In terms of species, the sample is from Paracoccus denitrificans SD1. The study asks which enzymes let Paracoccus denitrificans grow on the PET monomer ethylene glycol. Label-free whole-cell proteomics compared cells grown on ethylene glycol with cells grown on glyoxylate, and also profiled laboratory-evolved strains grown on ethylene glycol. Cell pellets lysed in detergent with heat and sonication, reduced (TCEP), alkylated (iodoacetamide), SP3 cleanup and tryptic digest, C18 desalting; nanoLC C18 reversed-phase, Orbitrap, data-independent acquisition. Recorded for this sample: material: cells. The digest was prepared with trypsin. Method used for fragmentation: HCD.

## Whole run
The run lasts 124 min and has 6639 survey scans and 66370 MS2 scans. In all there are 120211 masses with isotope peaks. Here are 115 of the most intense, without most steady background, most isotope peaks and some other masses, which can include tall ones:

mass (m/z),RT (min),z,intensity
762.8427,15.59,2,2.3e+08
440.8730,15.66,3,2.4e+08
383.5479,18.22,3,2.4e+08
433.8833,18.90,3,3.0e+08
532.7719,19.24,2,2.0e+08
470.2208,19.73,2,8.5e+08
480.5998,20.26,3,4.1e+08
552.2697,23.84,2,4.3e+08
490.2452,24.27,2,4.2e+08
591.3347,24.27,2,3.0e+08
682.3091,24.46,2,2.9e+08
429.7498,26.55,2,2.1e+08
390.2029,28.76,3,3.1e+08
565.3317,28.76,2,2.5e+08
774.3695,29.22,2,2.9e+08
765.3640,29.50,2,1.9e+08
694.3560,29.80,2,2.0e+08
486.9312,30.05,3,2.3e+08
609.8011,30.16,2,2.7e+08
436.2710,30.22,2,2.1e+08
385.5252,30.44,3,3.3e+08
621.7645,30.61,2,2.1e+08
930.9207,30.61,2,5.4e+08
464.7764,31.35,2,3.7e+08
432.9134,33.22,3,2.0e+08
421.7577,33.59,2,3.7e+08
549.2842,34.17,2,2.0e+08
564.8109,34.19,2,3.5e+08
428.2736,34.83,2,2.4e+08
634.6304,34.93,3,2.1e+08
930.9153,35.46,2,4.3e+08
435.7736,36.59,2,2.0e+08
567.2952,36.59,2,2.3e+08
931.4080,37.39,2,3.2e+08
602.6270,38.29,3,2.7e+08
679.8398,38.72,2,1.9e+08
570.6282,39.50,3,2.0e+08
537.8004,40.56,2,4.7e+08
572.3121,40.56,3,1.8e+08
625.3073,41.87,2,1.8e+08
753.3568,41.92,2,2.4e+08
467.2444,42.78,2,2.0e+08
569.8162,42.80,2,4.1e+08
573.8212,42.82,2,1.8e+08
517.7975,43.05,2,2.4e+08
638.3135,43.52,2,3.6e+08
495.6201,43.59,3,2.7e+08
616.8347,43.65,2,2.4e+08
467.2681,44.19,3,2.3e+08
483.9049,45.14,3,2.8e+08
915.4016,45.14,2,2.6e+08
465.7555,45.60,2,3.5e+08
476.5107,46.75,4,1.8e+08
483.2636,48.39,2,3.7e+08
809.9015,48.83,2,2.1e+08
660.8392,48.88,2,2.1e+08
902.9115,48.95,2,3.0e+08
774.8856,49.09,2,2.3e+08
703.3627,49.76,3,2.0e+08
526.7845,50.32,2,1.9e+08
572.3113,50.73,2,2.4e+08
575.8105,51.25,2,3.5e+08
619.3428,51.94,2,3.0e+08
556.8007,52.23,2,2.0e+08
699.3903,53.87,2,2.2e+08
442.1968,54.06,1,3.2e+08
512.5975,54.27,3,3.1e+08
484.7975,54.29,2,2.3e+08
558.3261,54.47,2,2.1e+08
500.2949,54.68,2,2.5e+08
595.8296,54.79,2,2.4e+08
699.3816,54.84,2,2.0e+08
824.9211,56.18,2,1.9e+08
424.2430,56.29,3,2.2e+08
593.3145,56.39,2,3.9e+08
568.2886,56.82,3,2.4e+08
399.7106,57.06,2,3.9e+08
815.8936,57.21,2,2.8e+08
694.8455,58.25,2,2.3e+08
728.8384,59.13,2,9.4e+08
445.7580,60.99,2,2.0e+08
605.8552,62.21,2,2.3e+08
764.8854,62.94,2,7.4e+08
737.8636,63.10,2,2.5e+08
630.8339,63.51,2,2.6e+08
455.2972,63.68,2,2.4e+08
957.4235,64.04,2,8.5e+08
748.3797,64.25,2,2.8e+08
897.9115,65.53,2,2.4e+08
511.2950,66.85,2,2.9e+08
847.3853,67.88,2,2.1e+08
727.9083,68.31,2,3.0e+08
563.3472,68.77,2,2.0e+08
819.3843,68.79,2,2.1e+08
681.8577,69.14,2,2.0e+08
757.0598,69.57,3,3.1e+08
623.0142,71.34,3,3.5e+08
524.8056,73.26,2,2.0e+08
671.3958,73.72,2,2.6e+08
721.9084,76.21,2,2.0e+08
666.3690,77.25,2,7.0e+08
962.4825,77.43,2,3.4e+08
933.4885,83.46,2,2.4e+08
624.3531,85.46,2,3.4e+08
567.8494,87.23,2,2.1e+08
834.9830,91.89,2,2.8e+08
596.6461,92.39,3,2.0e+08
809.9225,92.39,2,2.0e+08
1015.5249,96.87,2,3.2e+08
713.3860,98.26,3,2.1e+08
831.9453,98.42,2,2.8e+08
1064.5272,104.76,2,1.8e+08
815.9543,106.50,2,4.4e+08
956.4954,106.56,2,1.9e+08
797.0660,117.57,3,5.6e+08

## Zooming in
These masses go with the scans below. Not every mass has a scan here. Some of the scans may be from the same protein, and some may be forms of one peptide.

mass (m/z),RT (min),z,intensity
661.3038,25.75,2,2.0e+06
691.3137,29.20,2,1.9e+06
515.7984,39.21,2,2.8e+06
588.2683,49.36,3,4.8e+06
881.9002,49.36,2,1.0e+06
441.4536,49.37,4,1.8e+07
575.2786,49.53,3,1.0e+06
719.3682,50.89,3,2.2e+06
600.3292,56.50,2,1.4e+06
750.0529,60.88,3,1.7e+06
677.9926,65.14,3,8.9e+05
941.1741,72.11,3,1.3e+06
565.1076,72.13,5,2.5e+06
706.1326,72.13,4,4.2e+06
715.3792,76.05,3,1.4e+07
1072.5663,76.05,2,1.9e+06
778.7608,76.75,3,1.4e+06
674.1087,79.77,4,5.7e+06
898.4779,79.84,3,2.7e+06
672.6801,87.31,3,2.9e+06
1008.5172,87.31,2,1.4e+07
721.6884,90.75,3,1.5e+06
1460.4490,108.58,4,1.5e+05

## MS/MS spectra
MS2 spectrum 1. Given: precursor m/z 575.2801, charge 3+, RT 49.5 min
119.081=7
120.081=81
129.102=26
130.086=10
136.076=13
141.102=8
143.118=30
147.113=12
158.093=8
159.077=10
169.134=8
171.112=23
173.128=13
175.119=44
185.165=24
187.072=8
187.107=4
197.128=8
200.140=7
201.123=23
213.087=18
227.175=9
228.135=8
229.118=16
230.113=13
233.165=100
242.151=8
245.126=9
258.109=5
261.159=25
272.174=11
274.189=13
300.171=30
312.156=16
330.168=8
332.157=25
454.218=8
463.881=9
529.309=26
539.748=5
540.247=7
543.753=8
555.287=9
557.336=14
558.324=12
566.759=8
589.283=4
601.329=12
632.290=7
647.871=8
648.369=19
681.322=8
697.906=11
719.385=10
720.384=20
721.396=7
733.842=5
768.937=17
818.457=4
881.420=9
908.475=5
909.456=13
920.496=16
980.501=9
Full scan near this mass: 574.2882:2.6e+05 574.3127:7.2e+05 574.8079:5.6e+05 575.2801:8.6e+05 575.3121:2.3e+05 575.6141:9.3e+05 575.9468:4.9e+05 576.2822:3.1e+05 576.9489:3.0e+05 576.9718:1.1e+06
Best match: not identified

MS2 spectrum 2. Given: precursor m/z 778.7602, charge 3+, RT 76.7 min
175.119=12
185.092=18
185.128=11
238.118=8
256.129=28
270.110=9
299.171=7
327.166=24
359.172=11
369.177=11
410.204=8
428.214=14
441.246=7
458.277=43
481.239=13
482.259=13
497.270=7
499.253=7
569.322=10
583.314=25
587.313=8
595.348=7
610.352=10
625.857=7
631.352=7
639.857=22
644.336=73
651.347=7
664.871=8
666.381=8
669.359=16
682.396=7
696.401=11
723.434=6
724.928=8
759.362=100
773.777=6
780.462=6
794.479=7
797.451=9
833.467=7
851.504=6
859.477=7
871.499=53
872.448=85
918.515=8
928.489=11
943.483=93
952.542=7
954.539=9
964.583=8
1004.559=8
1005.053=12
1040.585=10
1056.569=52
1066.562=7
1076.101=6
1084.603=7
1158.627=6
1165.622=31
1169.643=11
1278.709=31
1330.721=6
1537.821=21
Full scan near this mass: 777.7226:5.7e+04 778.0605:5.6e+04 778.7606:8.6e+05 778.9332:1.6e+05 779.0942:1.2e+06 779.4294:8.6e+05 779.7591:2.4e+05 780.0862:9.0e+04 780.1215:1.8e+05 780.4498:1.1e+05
Best match: SPAATAGLKPGDVILAIDGEPVSR
Estimated probability: 99%
Also possible: none
Peak labels: 175.119 y1 | 185.092 b2 | 185.128 int. LA | 238.118 b3-H2O | 256.129 b3 | 270.110 int. PGD | 299.171 a4 | 327.166 b4 | 369.177 int. PGDV | 410.204 b5-H2O | 428.214 b5 | 441.246 y4-NH3 | 458.277 y4 | 481.239 b6-H2O | 482.259 int. PGDVI | 499.253 b6 | 583.314 b13++ | 587.313 y5 | 595.348 int. PGDVIL | 625.857 y12-H2O++ | 639.857 b14++ | 644.336 y6 | 651.347 b8-H2O | 669.359 b8 | 696.401 b15++ | 759.362 y7 | 797.451 b9 | 833.467 y16++ | 872.448 y8 | 918.515 y18++ | 943.483 y9 | 1004.559 y20++ | 1005.053 y20++ isotope | 1056.569 y10 | 1066.562 b12 | 1165.622 b13 | 1169.643 y11 | 1278.709 b14 | 1537.821 y15

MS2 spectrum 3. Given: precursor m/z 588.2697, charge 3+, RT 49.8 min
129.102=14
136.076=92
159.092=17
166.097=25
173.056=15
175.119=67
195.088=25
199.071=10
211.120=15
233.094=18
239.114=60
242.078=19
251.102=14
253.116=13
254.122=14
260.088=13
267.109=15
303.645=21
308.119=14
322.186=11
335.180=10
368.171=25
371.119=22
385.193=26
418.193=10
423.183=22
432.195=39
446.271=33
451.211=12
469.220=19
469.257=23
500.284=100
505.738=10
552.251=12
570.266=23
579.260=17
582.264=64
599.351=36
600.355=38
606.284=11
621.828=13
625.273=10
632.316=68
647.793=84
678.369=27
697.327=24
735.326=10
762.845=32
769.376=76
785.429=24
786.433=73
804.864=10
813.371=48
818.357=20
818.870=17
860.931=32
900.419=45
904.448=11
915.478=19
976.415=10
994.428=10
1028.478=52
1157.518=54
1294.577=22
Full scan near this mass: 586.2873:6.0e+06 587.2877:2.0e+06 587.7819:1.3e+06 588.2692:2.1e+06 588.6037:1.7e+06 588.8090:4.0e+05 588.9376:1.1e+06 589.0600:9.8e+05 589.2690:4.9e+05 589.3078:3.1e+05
Best match: HTMVHEQMHYFFR
Estimated probability: 99%
Also possible: none
Peak labels: 136.076 imm(Y) | 175.119 y1 | 211.120 a2 | 233.094 int. TM | 239.114 b2 | 267.109 int. HE | 303.645 b5++ | 322.186 y2 | 368.171 b6++ | 385.193 y5++ | 423.183 b7-H2O++ | 432.195 b7++ | 451.211 b4-H2O | 469.220 b4 | 469.257 y3 | 570.266 y8-H2O++ | 579.260 y8++ | 582.264 p-H2O+++ | 606.284 b5 | 632.316 y4 | 647.793 y9++ | 697.327 y10++ | 735.326 b6 | 762.845 y11++ | 769.376 y5 | 804.864 y12-NH3++ | 813.371 y12++ | 900.419 y6 | 976.415 b8-H2O | 994.428 b8 | 1028.478 y7 | 1157.518 y8 | 1294.577 y9
Probably mixed in: DGSEWVPIDR, 2+, precursor 587.28. Ions: 173.056 b2 | 260.088 b3 | 500.284 y4 | 599.351 y5 | 785.429 y6

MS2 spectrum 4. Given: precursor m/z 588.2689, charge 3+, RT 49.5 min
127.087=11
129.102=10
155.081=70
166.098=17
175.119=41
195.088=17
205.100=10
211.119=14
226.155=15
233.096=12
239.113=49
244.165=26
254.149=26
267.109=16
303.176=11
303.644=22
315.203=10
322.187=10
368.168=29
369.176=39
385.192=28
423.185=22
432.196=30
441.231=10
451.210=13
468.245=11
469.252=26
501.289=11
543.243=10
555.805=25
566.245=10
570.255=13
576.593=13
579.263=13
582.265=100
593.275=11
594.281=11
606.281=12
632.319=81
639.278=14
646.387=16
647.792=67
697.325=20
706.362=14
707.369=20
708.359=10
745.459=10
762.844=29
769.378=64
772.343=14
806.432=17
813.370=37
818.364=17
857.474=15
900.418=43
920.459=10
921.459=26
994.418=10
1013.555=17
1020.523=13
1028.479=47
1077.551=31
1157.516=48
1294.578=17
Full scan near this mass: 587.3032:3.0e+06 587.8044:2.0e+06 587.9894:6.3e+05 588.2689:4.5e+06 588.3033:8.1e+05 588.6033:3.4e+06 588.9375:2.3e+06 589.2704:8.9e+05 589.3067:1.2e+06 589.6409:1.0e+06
The same precursor as scan 3 and at about the same time. Shared peaks include that scan's y7, y8, y8++, y9, y9++, y10++, y11++ and y12++.
Best match: HTMVHEQMHYFFR
Estimated probability: 99%
Also possible: none
Peak labels: 175.119 y1 | 205.100 int. TM-CO | 211.119 a2 | 233.096 int. TM | 239.113 b2 | 267.109 int. HE | 303.644 b5++ | 322.187 y2 | 368.168 b6++ | 385.192 y5++ | 423.185 b7-H2O++ | 432.196 b7++ | 451.210 b4-H2O | 469.252 y3 | 566.245 b9++ | 570.255 y8-H2O++ | 579.263 y8++ | 582.265 p-H2O+++ | 606.281 b5 | 632.319 y4 | 639.278 y9-NH3++ | 647.792 y9++ | 697.325 y10++ | 762.844 y11++ | 769.378 y5 | 813.370 y12++ | 900.418 y6 | 994.418 b8 | 1028.479 y7 | 1157.516 y8 | 1294.578 y9

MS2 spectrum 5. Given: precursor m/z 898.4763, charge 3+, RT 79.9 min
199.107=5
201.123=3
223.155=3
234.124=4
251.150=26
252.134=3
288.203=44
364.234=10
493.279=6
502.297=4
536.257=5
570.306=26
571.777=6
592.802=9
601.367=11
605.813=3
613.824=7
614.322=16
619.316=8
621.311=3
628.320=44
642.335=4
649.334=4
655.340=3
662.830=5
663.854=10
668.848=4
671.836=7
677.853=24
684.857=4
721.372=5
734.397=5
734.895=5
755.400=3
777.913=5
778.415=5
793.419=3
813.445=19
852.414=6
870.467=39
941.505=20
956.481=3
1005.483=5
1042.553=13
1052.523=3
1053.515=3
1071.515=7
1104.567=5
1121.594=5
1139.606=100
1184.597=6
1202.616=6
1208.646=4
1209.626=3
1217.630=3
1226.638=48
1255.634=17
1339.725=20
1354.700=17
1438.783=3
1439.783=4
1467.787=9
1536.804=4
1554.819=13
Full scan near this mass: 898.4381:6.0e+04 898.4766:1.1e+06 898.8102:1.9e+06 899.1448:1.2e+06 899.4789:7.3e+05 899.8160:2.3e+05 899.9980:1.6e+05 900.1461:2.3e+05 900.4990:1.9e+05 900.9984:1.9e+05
Best match: LHLEGKDYDLAVLSPTAGPDVVDIR
Estimated probability: 99%
Also possible: none
Peak labels: 199.107 int. PT | 201.123 int. LS | 223.155 a2 | 251.150 b2 | 288.203 y2 | 364.234 b3 | 493.279 b4 | 502.297 y4 | 536.257 b9++ | 570.306 y11++ | 592.802 b10++ | 601.367 y5 | 613.824 y12++ | 619.316 b11-H2O++ | 628.320 b11++ | 668.848 b12-H2O++ | 677.853 b12++ | 734.397 b13++ | 734.895 b13++ isotope | 777.913 b14++ | 778.415 b14++ isotope | 793.419 b7 | 813.445 y7 | 870.467 y8 | 941.505 y9 | 956.481 b8 | 1042.553 y10 | 1071.515 b9 | 1121.594 y11-H2O | 1139.606 y11 | 1184.597 b10 | 1226.638 y12 | 1255.634 b11 | 1339.725 y13 | 1354.700 b12 | 1438.783 y14 | 1439.783 a13 | 1467.787 b13 | 1536.804 b14-H2O | 1554.819 b14

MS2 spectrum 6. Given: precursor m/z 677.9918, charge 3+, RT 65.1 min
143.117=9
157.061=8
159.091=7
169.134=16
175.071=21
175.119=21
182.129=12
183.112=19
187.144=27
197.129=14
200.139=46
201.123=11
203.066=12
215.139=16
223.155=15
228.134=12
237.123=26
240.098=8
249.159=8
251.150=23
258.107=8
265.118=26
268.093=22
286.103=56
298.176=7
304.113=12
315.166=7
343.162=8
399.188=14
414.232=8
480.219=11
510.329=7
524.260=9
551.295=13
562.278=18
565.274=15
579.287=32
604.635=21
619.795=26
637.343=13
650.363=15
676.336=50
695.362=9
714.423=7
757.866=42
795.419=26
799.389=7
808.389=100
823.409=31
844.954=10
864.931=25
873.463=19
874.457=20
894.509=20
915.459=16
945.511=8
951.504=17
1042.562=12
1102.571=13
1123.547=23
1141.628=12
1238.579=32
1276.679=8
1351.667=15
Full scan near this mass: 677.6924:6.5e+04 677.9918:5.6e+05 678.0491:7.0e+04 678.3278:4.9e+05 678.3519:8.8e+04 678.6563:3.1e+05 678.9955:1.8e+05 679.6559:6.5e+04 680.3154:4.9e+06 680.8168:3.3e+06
Best match: DSTITYIDGDKGELWYR
Estimated probability: 99%
Also possible: none
Peak labels: 159.091 imm(W) | 175.071 a2 | 175.119 y1 | 187.144 int. TI-CO | 197.129 int. TI-H2O | 203.066 b2 | 215.139 int. TI | 237.123 int. TY-CO | 265.118 int. TY | 286.103 b3-H2O | 304.113 b3 | 315.166 int. KGE | 399.188 b4-H2O | 524.260 y3 | 562.278 y9++ | 619.795 y10++ | 637.343 y4 | 676.336 y11++ | 757.866 y12++ | 799.389 y13-H2O++ | 808.389 y13++ | 823.409 y6 | 864.931 y14++ | 915.459 y15++ | 951.504 y7 | 1123.547 y9 | 1238.579 y10 | 1351.667 y11

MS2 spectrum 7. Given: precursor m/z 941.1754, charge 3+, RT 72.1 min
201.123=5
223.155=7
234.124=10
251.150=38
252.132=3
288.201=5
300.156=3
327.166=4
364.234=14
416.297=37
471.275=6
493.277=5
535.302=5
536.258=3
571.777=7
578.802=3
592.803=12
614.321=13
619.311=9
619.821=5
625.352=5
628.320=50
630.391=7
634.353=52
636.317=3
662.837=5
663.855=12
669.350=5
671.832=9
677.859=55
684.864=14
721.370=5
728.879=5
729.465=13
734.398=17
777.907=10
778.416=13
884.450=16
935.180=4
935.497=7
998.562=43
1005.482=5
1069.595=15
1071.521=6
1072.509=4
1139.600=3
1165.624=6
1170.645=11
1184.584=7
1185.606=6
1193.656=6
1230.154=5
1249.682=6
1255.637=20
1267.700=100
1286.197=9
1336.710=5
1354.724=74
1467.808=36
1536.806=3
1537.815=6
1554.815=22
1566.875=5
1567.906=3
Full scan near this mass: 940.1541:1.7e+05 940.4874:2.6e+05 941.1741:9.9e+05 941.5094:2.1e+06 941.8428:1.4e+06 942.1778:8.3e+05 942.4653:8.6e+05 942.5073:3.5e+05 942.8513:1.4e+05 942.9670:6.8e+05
Relative to scan 5, this peptide measures about 128.10 Da heavier. Recurring here: that scan's b11, b11++, b12, b12++, b13, b13++, b14 and b14++. Moved by the same mass: scan 5's y2 to 416.297 (y3 here), y4 to 630.391 (y5 here), y5 to 729.465 (y6 here), y8 to 998.562 (y9 here), y9 to 1069.595 (y10 here).
Best match: LHLEGKDYDLAVLSPTAGPDVVDIRK
Estimated probability: 99%
Also possible: none
Peak labels: 201.123 int. LS | 223.155 a2 | 251.150 b2 | 300.156 int. LEG | 327.166 int. PTAG | 364.234 b3 | 416.297 y3 | 471.275 y8++ | 493.277 b4 | 535.302 y10++ | 536.258 b9++ | 592.803 b10++ | 619.311 b11-H2O++ | 625.352 y12-H2O++ | 628.320 b11++ | 630.391 y5 | 634.353 y12++ | 669.350 b12-NH3++ | 677.859 b12++ | 729.465 y6 | 734.398 b13++ | 777.907 b14++ | 778.416 b14++ isotope | 935.180 p-H2O+++ | 935.497 p-NH3+++ | 998.562 y9 | 1069.595 y10 | 1071.521 b9 | 1170.645 y11 | 1184.584 b10 | 1249.682 y12-H2O | 1255.637 b11 | 1267.700 y12 | 1286.197 y24++ | 1336.710 b12-H2O | 1354.724 b12 | 1467.808 b13 | 1536.806 b14-H2O | 1537.815 b14-NH3 | 1554.815 b14 | 1566.875 y15

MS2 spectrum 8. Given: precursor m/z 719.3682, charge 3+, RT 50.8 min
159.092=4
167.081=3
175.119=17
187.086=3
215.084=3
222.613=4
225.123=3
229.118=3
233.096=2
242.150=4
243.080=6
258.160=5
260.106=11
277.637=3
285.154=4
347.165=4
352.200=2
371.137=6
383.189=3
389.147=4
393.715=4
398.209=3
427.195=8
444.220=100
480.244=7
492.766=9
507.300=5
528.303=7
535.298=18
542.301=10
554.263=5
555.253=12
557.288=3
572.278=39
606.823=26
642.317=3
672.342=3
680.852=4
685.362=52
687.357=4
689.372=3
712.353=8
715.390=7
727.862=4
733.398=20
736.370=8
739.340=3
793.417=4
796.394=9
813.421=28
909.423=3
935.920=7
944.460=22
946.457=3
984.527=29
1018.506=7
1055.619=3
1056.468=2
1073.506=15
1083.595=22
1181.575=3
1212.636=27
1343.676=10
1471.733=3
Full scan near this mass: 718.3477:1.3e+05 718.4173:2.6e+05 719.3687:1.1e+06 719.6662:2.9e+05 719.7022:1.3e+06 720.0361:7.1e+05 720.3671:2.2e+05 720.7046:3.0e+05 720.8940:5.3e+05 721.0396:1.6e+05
Best match: VGQLHPTPPGVEMQLQPGDR
Estimated probability: 99%
Also possible: none
Peak labels: 175.119 y1 | 222.613 y4++ | 229.118 int. VE | 242.150 int. QL | 260.106 int. MQ | 277.637 y5-H2O++ | 285.154 b3 | 347.165 y3 | 371.137 int. EMQ-H2O | 383.189 int. PGVE | 389.147 int. EMQ | 398.209 y7-H2O++ | 427.195 y4-NH3 | 444.220 y4 | 480.244 int. PPGVE | 492.766 b10++ | 507.300 a5 | 535.298 b5 | 542.301 b11++ | 554.263 y5-H2O | 555.253 y5-NH3 | 572.278 y5 | 606.823 b12++ | 672.342 b13++ | 685.362 y6 | 712.353 y13++ | 715.390 b7-H2O | 727.862 b14-NH3++ | 733.398 b7 | 736.370 b14++ | 796.394 y7-NH3 | 813.421 y7 | 944.460 y8 | 984.527 b10 | 1056.468 y9-NH3 | 1073.506 y9 | 1083.595 b11 | 1212.636 b12 | 1343.676 b13 | 1471.733 b14

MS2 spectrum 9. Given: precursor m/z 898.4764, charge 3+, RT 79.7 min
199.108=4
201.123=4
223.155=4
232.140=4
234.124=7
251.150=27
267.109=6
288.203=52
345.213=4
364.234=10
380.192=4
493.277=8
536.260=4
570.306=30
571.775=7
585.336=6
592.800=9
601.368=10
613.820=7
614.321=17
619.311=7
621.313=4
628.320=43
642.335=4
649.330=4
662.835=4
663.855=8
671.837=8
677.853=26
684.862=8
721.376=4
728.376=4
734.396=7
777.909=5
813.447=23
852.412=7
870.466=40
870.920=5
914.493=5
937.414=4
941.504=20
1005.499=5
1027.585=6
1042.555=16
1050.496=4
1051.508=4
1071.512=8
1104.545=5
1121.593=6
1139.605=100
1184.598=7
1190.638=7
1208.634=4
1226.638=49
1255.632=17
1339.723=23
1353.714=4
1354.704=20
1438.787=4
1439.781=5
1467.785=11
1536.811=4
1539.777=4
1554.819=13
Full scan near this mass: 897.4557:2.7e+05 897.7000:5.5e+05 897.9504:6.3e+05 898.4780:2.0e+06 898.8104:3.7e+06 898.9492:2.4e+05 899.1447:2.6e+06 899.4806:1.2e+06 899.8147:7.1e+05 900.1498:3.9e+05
The same precursor as scan 5 and at about the same time. Shared peaks include scan 5's y9, y10, y11, y11++, y12, y12++, y13 and y14.
Best match: LHLEGKDYDLAVLSPTAGPDVVDIR
Estimated probability: 99%
Also possible: none
Peak labels: 199.108 int. PT | 201.123 int. LS | 223.155 a2 | 251.150 b2 | 288.203 y2 | 364.234 b3 | 380.192 int. HLE | 493.277 b4 | 536.260 b9++ | 570.306 y11++ | 592.800 b10++ | 601.368 y5 | 613.820 y12++ | 619.311 b11-H2O++ | 628.320 b11++ | 677.853 b12++ | 734.396 b13++ | 777.909 b14++ | 813.447 y7 | 870.466 y8 | 941.504 y9 | 1042.555 y10 | 1071.512 b9 | 1121.593 y11-H2O | 1139.605 y11 | 1184.598 b10 | 1208.634 y12-H2O | 1226.638 y12 | 1255.632 b11 | 1339.723 y13 | 1354.704 b12 | 1438.787 y14 | 1439.781 a13 | 1467.785 b13 | 1536.811 b14-H2O | 1554.819 b14
Probably mixed in: NAAGEYYLTDIPELAR, 2+, precursor 898.45. Ions: 585.336 y5 | 914.493 y8 | 1027.585 y9 | 1190.638 y10 | 1539.777 y13

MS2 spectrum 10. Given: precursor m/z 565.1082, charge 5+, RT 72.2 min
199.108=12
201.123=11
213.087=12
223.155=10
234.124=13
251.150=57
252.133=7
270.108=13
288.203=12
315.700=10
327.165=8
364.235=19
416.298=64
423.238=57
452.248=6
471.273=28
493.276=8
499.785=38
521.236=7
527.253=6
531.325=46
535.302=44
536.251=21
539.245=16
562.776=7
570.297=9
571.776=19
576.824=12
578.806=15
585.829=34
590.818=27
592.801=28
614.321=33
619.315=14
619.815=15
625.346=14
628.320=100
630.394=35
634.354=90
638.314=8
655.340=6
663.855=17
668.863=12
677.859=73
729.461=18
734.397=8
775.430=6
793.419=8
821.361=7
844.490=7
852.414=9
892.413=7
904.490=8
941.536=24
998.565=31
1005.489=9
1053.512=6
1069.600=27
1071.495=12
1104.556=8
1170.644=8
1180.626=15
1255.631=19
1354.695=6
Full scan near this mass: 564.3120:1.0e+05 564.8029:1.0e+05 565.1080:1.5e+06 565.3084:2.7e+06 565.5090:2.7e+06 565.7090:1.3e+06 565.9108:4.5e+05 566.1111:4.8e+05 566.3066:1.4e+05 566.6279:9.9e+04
The same neutral mass as scan 7, in a different charge state and at about the same time. The peaks in common include scan 7's y5, y6, y8++, y9, y10, y10++, y11 and y12++.
Best match: LHLEGKDYDLAVLSPTAGPDVVDIRK
Estimated probability: 99%
Also possible: none
Peak labels: 199.108 int. PT | 201.123 int. LS | 213.087 int. PD | 223.155 a2 | 251.150 b2 | 270.108 int. GPD | 315.700 y5++ | 327.165 int. PTAG | 364.235 b3 | 416.298 y3 | 423.238 y12+++ | 452.248 y13+++ | 471.273 y8++ | 493.276 b4 | 499.785 y9++ | 527.253 b9-H2O++ | 531.325 y4 | 535.302 y10++ | 539.245 int. PTAGPD | 576.824 y11-H2O++ | 585.829 y11++ | 592.801 b10++ | 619.315 b11-H2O++ | 619.815 b11-H2O++ isotope | 625.346 y12-H2O++ | 628.320 b11++ | 630.394 y5 | 634.354 y12++ | 668.863 y13-H2O++ | 677.859 b12++ | 729.461 y6 | 734.397 b13++ | 775.430 y15-NH3++ | 793.419 b7 | 844.490 y7 | 941.536 y8 | 998.565 y9 | 1069.600 y10 | 1170.644 y11 | 1255.631 b11 | 1354.695 b12

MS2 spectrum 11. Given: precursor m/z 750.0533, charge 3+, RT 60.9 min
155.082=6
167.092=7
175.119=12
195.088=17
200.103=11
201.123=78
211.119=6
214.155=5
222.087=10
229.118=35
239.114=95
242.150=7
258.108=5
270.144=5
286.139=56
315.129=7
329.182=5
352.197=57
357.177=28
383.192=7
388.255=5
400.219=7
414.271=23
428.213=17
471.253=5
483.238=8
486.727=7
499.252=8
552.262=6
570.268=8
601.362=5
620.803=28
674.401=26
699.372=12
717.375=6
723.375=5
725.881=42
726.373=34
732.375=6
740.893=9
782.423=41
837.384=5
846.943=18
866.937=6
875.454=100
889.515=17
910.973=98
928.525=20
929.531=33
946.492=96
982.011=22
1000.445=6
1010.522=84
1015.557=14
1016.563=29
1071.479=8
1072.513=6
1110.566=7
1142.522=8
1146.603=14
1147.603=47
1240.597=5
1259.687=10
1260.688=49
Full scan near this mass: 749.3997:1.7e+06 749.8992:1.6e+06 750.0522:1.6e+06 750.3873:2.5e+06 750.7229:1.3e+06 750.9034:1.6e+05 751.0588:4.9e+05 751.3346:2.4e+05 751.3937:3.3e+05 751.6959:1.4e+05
Best match: DLGAAAGELPSRPSHDWTVLR
Estimated probability: 99%
Also possible: none
Peak labels: 175.119 y1 | 200.103 int. GAA | 201.123 a2 | 229.118 b2 | 242.150 int. LGA | 258.108 int. AGE | 286.139 b3 | 329.182 a4 | 357.177 b4 | 400.219 a5 | 428.213 b5 | 471.253 a6 | 499.252 b6 | 674.401 y5 | 725.881 y12++ | 782.423 y13++ | 846.943 y14++ | 866.937 y15-NH3++ | 875.454 y15++ | 910.973 y16++ | 946.492 y17++ | 982.011 y18++ | 1010.522 y19++ | 1110.566 y9

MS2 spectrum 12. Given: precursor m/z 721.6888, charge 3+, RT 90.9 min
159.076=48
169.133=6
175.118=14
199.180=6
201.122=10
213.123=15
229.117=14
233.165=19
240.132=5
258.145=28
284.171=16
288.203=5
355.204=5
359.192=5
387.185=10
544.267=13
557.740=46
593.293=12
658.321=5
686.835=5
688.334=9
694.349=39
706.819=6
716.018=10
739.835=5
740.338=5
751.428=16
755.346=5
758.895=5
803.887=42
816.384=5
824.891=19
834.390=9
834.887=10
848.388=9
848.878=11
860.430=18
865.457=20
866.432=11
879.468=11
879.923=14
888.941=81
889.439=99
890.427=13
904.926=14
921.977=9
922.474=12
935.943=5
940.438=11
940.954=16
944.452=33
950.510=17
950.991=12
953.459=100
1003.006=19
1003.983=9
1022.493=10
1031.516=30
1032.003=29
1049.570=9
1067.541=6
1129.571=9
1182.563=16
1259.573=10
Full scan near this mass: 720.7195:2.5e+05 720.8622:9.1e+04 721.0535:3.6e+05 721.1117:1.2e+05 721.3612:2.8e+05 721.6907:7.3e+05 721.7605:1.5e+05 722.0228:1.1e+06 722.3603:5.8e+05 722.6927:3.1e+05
Best match: TVGWISQWKEM(+15.99)LSDPQNK
Estimated probability: 30%
Also possible: none
Peak labels: 201.122 b2 | 240.132 b3-H2O | 258.145 b3 | 688.334 y6 | 716.018 p-NH3+++ | 803.887 y13++ | 860.430 y14++ | 944.452 y15-H2O++ | 953.459 y15++ | 1022.493 y17-H2O++ | 1031.516 y17++

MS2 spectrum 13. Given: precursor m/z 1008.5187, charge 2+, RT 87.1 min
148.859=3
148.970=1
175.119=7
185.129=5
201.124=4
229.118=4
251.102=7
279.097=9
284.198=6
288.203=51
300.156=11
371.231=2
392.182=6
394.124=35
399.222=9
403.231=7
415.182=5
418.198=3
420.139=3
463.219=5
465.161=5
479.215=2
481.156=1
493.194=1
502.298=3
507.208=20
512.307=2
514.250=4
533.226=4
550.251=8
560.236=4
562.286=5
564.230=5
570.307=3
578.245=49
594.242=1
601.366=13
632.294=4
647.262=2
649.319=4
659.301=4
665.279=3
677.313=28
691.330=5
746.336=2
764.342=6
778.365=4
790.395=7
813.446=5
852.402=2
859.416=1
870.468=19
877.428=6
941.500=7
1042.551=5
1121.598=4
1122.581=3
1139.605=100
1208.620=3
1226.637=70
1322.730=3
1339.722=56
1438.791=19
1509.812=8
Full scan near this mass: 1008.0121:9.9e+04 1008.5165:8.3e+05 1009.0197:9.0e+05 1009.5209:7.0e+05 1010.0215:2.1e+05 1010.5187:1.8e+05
Relative to scan 5, the neutral mass is about 677.38 Da lighter. Recurring here: that scan's y8, y9, y10, y11, y11++, y12, y13 and y14. Moved by the same mass: scan 5's b8 to 279.097 (b2 here), b9 to 394.124 (b3 here), b10 to 507.208 (b4 here), b11 to 578.245 (b5 here), b12 to 677.313 (b6 here).
Best match: DYDLAVLSPTAGPDVVDIR
Estimated probability: 99%
Also possible: none
Peak labels: 175.119 y1 | 185.129 int. LA | 201.124 int. LS | 229.118 int. DL | 251.102 a2 | 279.097 b2 | 284.198 int. LAV | 288.203 y2 | 300.156 int. DLA | 371.231 int. AVLS | 392.182 int. YDL | 394.124 b3 | 399.222 int. DLAV | 403.231 y3 | 463.219 int. YDLA | 479.215 a4 | 502.298 y4 | 507.208 b4 | 550.251 a5 | 560.236 b5-H2O | 570.307 y11++ | 578.245 b5 | 601.366 y5 | 649.319 a6 | 659.301 b6-H2O | 677.313 b6 | 790.395 b7 | 813.446 y7 | 859.416 b8-H2O | 870.468 y8 | 877.428 b8 | 941.500 y9 | 1042.551 y10 | 1121.598 y11-H2O | 1122.581 y11-NH3 | 1139.605 y11 | 1208.620 y12-H2O | 1226.637 y12 | 1339.722 y13 | 1438.791 y14

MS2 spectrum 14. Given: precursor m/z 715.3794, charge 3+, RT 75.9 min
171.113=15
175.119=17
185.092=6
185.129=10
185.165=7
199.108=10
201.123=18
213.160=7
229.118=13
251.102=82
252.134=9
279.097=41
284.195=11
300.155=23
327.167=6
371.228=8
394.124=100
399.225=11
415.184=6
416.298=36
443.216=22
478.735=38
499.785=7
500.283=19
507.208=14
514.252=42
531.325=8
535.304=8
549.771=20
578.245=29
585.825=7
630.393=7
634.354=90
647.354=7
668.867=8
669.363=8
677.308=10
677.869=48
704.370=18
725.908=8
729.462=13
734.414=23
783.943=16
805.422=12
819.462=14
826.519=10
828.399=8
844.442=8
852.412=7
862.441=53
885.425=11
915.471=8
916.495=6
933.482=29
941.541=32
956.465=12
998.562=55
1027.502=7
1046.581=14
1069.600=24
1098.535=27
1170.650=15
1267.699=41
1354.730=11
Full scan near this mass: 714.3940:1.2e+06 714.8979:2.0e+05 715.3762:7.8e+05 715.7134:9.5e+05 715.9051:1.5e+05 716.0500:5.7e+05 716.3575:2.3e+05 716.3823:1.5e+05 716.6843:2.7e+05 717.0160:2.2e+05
Compared with scan 13, this peptide measures about 128.09 Da heavier. The peaks in common include that scan's b2, b3, b4, b5 and b6. Moved by the same mass: that scan's y2 to 416.298 (y3 here), y3 to 531.325 (y4 here), y4 to 630.393 (y5 here), y5 to 729.462 (y6 here), y7 to 941.541 (y8 here).
Best match: DYDLAVLSPTAGPDVVDIRK
Estimated probability: 99%
Also possible: none
Peak labels: 171.113 int. AV | 185.092 int. SP | 185.129 int. LA | 185.165 int. VL-CO | 199.108 int. PT | 201.123 int. LS | 213.160 int. VL | 229.118 int. DL | 251.102 a2 | 279.097 b2 | 284.195 int. LAV | 300.155 int. DLA | 327.167 int. PTAG | 371.228 int. AVLS | 394.124 b3 | 399.225 int. DLAV | 416.298 y3 | 499.785 y9++ | 507.208 b4 | 531.325 y4 | 535.304 y10++ | 578.245 b5 | 585.825 y11++ | 630.393 y5 | 634.354 y12++ | 668.867 y13-H2O++ | 669.363 y13-H2O++ isotope | 677.308 b6 | 677.869 y13++ | 729.462 y6 | 734.414 y14++ | 783.943 y15++ | 819.462 y16++ | 941.541 y8 | 956.465 b9-H2O | 998.562 y9 | 1069.600 y10 | 1170.650 y11 | 1267.699 y12 | 1354.730 y13

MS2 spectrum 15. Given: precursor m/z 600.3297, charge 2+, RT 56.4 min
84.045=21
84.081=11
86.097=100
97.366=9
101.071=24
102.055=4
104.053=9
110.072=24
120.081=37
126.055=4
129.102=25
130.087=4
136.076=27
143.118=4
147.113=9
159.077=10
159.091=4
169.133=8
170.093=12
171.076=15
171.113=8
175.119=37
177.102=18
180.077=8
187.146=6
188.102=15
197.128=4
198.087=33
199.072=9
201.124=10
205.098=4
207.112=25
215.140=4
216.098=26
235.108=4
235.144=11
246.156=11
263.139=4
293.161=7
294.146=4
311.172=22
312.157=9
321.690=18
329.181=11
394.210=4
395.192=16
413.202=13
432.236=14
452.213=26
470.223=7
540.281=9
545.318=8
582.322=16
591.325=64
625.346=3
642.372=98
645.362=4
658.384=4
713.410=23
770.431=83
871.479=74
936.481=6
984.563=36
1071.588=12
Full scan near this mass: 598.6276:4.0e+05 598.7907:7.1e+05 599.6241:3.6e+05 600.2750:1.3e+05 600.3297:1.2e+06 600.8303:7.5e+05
Best match: QSLTGAPLWAR
Estimated probability: 99%
Also possible: none
Peak labels: 84.045 imm(Q-NH3) | 86.097 imm(L/I) | 101.071 a1 | 159.077 int. TG | 159.091 imm(W) | 175.119 y1 | 187.146 int. LT-CO | 188.102 a2 | 197.128 int. LT-H2O | 198.087 b2-H2O | 199.072 b2-NH3 | 201.124 int. SL | 215.140 int. LT | 216.098 b2 | 246.156 y2 | 311.172 b3-H2O | 312.157 b3-NH3 | 321.690 y5++ | 329.181 b3 | 413.202 b4-NH3 | 432.236 y3 | 470.223 b5-NH3 | 540.281 b6-H2O | 545.318 y4 | 591.325 p-H2O++ | 625.346 y5-NH3 | 642.372 y5 | 713.410 y6 | 770.431 y7 | 871.479 y8 | 984.563 y9 | 1071.588 y10

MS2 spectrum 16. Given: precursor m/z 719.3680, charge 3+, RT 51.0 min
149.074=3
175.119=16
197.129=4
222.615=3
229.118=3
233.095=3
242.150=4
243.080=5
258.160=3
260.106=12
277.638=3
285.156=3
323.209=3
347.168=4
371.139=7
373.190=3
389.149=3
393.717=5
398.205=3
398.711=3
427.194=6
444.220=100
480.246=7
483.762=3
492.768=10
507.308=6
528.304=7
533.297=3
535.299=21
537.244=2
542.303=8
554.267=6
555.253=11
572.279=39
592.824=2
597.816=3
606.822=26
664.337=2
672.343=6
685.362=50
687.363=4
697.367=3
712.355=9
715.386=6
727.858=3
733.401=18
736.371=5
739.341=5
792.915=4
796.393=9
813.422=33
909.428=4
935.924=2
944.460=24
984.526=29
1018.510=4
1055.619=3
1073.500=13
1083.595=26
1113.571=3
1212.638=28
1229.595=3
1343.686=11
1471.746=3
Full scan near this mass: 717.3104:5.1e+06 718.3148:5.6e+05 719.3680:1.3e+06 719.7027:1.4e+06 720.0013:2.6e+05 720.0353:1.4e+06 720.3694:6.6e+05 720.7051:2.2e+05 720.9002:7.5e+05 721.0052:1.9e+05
Same precursor as scan 8 and at about the same time. Shared peaks include scan 8's y4, y4++, y5, y6, y7, y8, y9 and y13++.
Best match: VGQLHPTPPGVEMQLQPGDR
Estimated probability: 99%
Also possible: none
Peak labels: 175.119 y1 | 222.615 y4++ | 229.118 int. VE | 242.150 int. QL | 260.106 int. MQ | 277.638 y5-H2O++ | 285.156 b3 | 347.168 y3 | 371.139 int. EMQ-H2O | 373.190 int. MQL | 389.149 int. EMQ | 398.205 y7-H2O++ | 427.194 y4-NH3 | 444.220 y4 | 480.246 int. PPGVE | 483.762 b10-H2O++ | 492.768 b10++ | 507.308 a5 | 533.297 b11-H2O++ | 535.299 b5 | 542.303 b11++ | 554.267 y5-H2O | 555.253 y5-NH3 | 572.279 y5 | 597.816 b12-H2O++ | 606.822 b12++ | 672.343 b13++ | 685.362 y6 | 712.355 y13++ | 715.386 b7-H2O | 727.858 b14-NH3++ | 733.401 b7 | 736.371 b14++ | 792.915 b15++ | 796.393 y7-NH3 | 813.422 y7 | 944.460 y8 | 984.526 b10 | 1073.500 y9 | 1083.595 b11 | 1212.638 b12 | 1229.595 y11 | 1343.686 b13 | 1471.746 b14

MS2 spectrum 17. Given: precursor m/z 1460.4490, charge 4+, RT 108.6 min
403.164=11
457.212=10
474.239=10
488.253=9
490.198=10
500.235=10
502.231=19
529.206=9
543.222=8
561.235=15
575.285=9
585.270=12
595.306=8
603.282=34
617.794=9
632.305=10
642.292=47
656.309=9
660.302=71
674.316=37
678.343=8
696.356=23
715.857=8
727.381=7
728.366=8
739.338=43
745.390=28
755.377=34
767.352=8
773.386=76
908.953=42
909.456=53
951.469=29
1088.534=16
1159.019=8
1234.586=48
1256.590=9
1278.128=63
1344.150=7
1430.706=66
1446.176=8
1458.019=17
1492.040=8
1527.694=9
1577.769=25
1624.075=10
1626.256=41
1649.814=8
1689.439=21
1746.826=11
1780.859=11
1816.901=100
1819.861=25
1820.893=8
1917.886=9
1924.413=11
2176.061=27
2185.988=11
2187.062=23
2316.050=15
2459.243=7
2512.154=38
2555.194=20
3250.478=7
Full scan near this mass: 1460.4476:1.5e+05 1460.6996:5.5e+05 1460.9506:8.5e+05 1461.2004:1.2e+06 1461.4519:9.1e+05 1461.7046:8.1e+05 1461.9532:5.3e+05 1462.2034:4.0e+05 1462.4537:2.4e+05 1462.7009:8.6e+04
Best match: unassigned

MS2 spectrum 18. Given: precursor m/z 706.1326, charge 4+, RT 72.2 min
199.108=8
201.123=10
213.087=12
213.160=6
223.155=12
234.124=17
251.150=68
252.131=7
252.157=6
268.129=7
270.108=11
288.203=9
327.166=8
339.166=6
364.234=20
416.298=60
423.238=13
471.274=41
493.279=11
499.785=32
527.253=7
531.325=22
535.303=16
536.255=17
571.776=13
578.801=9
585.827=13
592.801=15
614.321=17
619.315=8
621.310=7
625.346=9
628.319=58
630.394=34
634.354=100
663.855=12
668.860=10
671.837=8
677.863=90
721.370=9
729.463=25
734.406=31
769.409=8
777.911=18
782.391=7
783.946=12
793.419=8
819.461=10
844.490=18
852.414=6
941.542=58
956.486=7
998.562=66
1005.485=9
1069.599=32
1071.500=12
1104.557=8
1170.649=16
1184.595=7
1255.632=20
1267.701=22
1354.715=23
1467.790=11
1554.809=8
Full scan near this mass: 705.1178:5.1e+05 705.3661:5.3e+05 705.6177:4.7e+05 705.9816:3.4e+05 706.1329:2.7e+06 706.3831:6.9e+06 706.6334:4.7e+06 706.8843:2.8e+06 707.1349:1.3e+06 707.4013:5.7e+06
The same neutral mass as scan 7, at another charge and at about the same time. Recurring here: that scan's y6, y8++, y9, y10, y10++, y11, y12 and y12++.
Best match: LHLEGKDYDLAVLSPTAGPDVVDIRK
Estimated probability: 99%
Also possible: none
Peak labels: 199.108 int. PT | 201.123 int. LS | 213.087 int. PD | 213.160 int. VL | 223.155 a2 | 251.150 b2 | 270.108 int. GPD | 327.166 int. PTAG | 364.234 b3 | 416.298 y3 | 423.238 y12+++ | 471.274 y8++ | 493.279 b4 | 499.785 y9++ | 527.253 b9-H2O++ | 531.325 y4 | 535.303 y10++ | 536.255 b9++ | 585.827 y11++ | 592.801 b10++ | 619.315 b11-H2O++ | 625.346 y12-H2O++ | 628.319 b11++ | 630.394 y5 | 634.354 y12++ | 677.863 y25++++ | 729.463 y6 | 777.911 b14++ | 783.946 y15++ | 793.419 b7 | 819.461 y16++ | 844.490 y7 | 941.542 y8 | 956.486 b8 | 998.562 y9 | 1069.599 y10 | 1170.649 y11 | 1184.595 b10 | 1255.632 b11 | 1267.701 y12 | 1467.790 b13 | 1554.809 b14

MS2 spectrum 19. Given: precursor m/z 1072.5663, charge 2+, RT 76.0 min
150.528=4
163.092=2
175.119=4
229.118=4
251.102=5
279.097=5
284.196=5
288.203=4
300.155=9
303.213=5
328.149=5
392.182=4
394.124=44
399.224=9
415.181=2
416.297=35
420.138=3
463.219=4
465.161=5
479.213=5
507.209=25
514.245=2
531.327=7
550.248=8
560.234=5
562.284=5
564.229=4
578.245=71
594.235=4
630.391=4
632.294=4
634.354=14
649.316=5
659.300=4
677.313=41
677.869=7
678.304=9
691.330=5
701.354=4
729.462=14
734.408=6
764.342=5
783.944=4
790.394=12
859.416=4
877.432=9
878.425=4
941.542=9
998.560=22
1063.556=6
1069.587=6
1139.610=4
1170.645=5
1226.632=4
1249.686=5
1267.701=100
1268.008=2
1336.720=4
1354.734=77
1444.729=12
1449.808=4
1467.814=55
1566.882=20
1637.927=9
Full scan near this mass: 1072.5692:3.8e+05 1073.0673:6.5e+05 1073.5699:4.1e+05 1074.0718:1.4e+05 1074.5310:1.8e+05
Same neutral mass as scan 14, in a different charge state and at about the same time. Recurring here: that scan's y9, y11, y12, y12++, y13, y13++, y14++ and y15++.
Best match: DYDLAVLSPTAGPDVVDIRK
Estimated probability: 99%
Also possible: none
Peak labels: 229.118 int. DL | 251.102 a2 | 279.097 b2 | 284.196 int. LAV | 300.155 int. DLA | 303.213 y2 | 392.182 int. YDL | 394.124 b3 | 399.224 int. DLAV | 416.297 y3 | 463.219 int. YDLA | 479.213 a4 | 507.209 b4 | 531.327 y4 | 550.248 a5 | 560.234 b5-H2O | 578.245 b5 | 630.391 y5 | 634.354 y12++ | 649.316 a6 | 659.300 b6-H2O | 677.313 b6 | 677.869 y13++ | 729.462 y6 | 734.408 y14++ | 783.944 y15++ | 790.394 b7 | 859.416 b8-H2O | 877.432 b8 | 941.542 y8 | 998.560 y9 | 1063.556 p-H2O++ | 1170.645 y11 | 1249.686 y12-H2O | 1267.701 y12 | 1336.720 y13-H2O | 1354.734 y13 | 1449.808 y14-H2O | 1467.814 y14 | 1566.882 y15 | 1637.927 y16

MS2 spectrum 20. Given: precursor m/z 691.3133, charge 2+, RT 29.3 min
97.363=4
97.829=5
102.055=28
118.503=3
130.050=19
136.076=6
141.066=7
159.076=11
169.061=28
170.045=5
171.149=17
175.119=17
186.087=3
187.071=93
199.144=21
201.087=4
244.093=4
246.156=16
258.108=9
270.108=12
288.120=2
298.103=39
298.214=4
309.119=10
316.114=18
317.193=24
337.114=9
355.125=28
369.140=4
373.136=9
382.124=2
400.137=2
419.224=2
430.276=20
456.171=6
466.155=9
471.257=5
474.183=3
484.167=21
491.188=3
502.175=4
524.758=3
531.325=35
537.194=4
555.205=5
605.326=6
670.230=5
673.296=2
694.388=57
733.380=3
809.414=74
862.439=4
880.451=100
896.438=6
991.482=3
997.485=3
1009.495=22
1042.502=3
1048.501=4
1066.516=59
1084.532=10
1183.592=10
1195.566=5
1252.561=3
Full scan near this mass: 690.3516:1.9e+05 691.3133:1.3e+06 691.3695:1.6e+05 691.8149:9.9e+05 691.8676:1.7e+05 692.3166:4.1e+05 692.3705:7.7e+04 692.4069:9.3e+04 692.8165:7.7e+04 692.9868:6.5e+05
Best match: EGEGEADYTLAAR
Estimated probability: 99%
Also possible: none
Peak labels: 102.055 a1 | 136.076 imm(Y) | 159.076 a2 | 169.061 b2-H2O | 175.119 y1 | 187.071 b2 | 201.087 int. EA | 244.093 int. GEG | 246.156 y2 | 258.108 int. GEA | 288.120 a3 | 298.103 b3-H2O | 316.114 b3 | 317.193 y3 | 355.125 b4-H2O | 373.136 b4 | 430.276 y4 | 474.183 a5 | 484.167 b5-H2O | 502.175 b5 | 524.758 y10-H2O++ | 531.325 y5 | 555.205 b6-H2O | 670.230 b7-H2O | 694.388 y6 | 809.414 y7 | 862.439 y8-H2O | 880.451 y8 | 991.482 y9-H2O | 1009.495 y9 | 1048.501 y10-H2O | 1066.516 y10 | 1195.566 y11
Probably mixed in: VVVSTYQSVSGAGK, 2+, precursor 691.37. Ions: 199.144 b2 | 298.214 b3 | 419.224 y5 | 605.326 y7 | 733.380 y8 | 1084.532 y11 | 1183.592 y12

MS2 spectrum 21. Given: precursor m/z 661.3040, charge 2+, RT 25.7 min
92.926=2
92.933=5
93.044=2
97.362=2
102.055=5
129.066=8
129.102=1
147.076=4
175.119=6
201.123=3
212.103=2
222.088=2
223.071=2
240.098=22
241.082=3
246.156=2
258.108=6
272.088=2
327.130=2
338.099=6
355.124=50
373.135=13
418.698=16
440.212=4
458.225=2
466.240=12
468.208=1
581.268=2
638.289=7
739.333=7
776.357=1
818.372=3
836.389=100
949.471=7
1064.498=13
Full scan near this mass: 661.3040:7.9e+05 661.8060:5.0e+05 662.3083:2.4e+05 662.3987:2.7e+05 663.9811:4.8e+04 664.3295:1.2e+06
Best match: EQDLPTGDGYAR
Estimated probability: 99%
Also possible: none
Peak labels: 102.055 a1 | 175.119 y1 | 240.098 b2-H2O | 241.082 b2-NH3 | 246.156 y2 | 258.108 b2 | 355.124 b3-H2O | 373.135 b3 | 418.698 y8++ | 466.240 y4 | 468.208 b4-H2O | 581.268 y5 | 638.289 y6 | 739.333 y7 | 818.372 y8-H2O | 836.389 y8 | 949.471 y9 | 1064.498 y10

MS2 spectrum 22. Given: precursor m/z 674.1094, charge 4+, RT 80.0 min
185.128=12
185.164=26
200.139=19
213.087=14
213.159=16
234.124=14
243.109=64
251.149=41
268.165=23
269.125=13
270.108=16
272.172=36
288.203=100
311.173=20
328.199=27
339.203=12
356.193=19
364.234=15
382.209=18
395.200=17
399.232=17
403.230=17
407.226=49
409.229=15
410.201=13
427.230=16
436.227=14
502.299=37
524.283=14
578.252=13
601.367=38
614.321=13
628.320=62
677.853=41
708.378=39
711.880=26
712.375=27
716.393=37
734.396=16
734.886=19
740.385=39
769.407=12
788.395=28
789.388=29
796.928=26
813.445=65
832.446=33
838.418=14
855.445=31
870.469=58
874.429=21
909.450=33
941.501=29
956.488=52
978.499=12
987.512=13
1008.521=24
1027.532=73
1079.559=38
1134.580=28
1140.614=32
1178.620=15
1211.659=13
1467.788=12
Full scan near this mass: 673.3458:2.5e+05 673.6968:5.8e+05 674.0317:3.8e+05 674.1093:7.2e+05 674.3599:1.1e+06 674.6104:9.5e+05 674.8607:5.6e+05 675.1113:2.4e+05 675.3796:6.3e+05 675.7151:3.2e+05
The same neutral mass as scan 9, in a different charge state and at about the same time. The peaks in common include that scan's b12++, b13, b13++, y2, y5, y7, y8 and y9.
Best match: LHLEGKDYDLAVLSPTAGPDVVDIR
Estimated probability: 99%
Also possible: none
Peak labels: 185.128 int. LA | 185.164 int. VL-CO | 213.087 int. PD | 213.159 int. VL | 251.149 b2 | 270.108 int. GPD | 288.203 y2 | 364.234 b3 | 403.230 y3 | 407.226 y7++ | 502.299 y4 | 601.367 y5 | 628.320 b11++ | 677.853 b12++ | 716.393 y6 | 734.396 b13++ | 813.445 y7 | 870.469 y8 | 941.501 y9 | 956.488 b8 | 1008.521 y19++ | 1467.788 b13
Probably mixed in: AGNIALGPNALATFGEIHPR, 3+, precursor 673.70. Ions: 243.109 b3 | 272.172 y2 | 356.193 b4 | 409.229 y3 | 427.230 b5 | 708.378 y6 | 855.445 y7 | 1027.532 y9 | 1140.614 y10 | 1211.659 y11

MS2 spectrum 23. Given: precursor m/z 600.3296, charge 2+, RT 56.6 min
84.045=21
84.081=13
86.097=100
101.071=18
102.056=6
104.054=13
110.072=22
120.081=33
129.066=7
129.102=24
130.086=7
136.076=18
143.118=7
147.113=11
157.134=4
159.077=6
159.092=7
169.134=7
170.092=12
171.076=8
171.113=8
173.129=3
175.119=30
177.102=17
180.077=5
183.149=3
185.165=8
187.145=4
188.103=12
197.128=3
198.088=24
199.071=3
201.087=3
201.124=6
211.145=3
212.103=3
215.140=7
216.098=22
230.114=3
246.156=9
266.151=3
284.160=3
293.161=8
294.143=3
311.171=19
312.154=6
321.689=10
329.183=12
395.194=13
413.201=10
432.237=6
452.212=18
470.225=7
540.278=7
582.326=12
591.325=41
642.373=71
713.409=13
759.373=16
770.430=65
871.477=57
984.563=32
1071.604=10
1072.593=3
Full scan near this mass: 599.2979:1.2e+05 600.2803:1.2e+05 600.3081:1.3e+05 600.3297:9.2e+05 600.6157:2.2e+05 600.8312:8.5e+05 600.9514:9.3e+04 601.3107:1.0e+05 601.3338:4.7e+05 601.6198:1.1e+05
The same precursor as scan 15 and at about the same time. The peaks in common include that scan's y3, y5, y5++, y6, y7, y8, y9 and y10.
Best match: QSLTGAPLWAR
Estimated probability: 99%
Also possible: none
Peak labels: 84.045 imm(Q-NH3) | 86.097 imm(L/I) | 101.071 a1 | 129.066 int. GA | 159.077 int. TG | 159.092 imm(W) | 173.129 int. SL-CO | 175.119 y1 | 183.149 int. PL-CO | 187.145 int. LT-CO | 188.103 a2 | 197.128 int. LT-H2O | 198.088 b2-H2O | 199.071 b2-NH3 | 201.124 int. SL | 211.145 int. PL | 212.103 int. TGA-H2O | 215.140 int. LT | 216.098 b2 | 230.114 int. TGA | 246.156 y2 | 311.171 b3-H2O | 312.154 b3-NH3 | 321.689 y5++ | 329.183 b3 | 413.201 b4-NH3 | 432.237 y3 | 470.225 b5-NH3 | 540.278 b6-H2O | 591.325 p-H2O++ | 642.373 y5 | 713.409 y6 | 770.430 y7 | 871.477 y8 | 984.563 y9 | 1071.604 y10

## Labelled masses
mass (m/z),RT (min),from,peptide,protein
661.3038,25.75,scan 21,EQDLPTGDGYAR,Zinc metalloprotease (A1B970)
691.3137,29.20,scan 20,EGEGEADYTLAAR,Zinc metalloprotease (A1B970)
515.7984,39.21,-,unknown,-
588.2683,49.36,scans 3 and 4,HTMVHEQMHYFFR,Citrate synthase (A1B8D9)
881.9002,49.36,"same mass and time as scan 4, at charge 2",HTMVHEQMHYFFR,Citrate synthase (A1B8D9)
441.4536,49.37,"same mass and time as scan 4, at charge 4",HTMVHEQMHYFFR,Citrate synthase (A1B8D9)
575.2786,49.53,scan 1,unknown,-
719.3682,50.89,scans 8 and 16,VGQLHPTPPGVEMQLQPGDR,Zinc metalloprotease (A1B970)
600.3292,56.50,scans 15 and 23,QSLTGAPLWAR,Zinc metalloprotease (A1B970)
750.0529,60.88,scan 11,DLGAAAGELPSRPSHDWTVLR,Zinc metalloprotease (A1B970)
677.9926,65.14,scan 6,DSTITYIDGDKGELWYR,Citrate synthase (A1B8D9)
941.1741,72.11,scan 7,LHLEGKDYDLAVLSPTAGPDVVDIRK,Citrate synthase (A1B8D9)
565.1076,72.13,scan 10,LHLEGKDYDLAVLSPTAGPDVVDIRK,Citrate synthase (A1B8D9)
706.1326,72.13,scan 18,LHLEGKDYDLAVLSPTAGPDVVDIRK,Citrate synthase (A1B8D9)
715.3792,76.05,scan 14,DYDLAVLSPTAGPDVVDIRK,Citrate synthase (A1B8D9)
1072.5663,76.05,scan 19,DYDLAVLSPTAGPDVVDIRK,Citrate synthase (A1B8D9)
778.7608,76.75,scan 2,SPAATAGLKPGDVILAIDGEPVSR,Zinc metalloprotease (A1B970)
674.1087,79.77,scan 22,LHLEGKDYDLAVLSPTAGPDVVDIR,Citrate synthase (A1B8D9)
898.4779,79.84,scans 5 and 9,LHLEGKDYDLAVLSPTAGPDVVDIR,Citrate synthase (A1B8D9)
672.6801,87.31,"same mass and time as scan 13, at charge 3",DYDLAVLSPTAGPDVVDIR,Citrate synthase (A1B8D9)
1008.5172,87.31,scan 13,DYDLAVLSPTAGPDVVDIR,Citrate synthase (A1B8D9)
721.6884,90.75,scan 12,TVGWISQWKEM(+15.99)LSDPQNK (only a guess),"a variant or close relative of Citrate synthase (A1B8D9), if the peptide is right"
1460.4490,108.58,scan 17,unknown,-

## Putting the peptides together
- Scans 2, 8, 11, 15, 16, 20, 21 and 23: 6 peptides of Zinc metalloprotease (Pden_3998, A1B970). These scans cover residues 100-110, 145-164, 178-198, 222-245 and 268-292 of its 441 residues.
- Scans 3, 4, 5, 6, 7, 9, 10, 13, 14, 18, 19 and 22: 6 peptides of Citrate synthase (Pden_3716, A1B8D9). These scans cover residues 9-34, 55-71 and 112-124 of its 430 residues. Scan 12 may belong here too.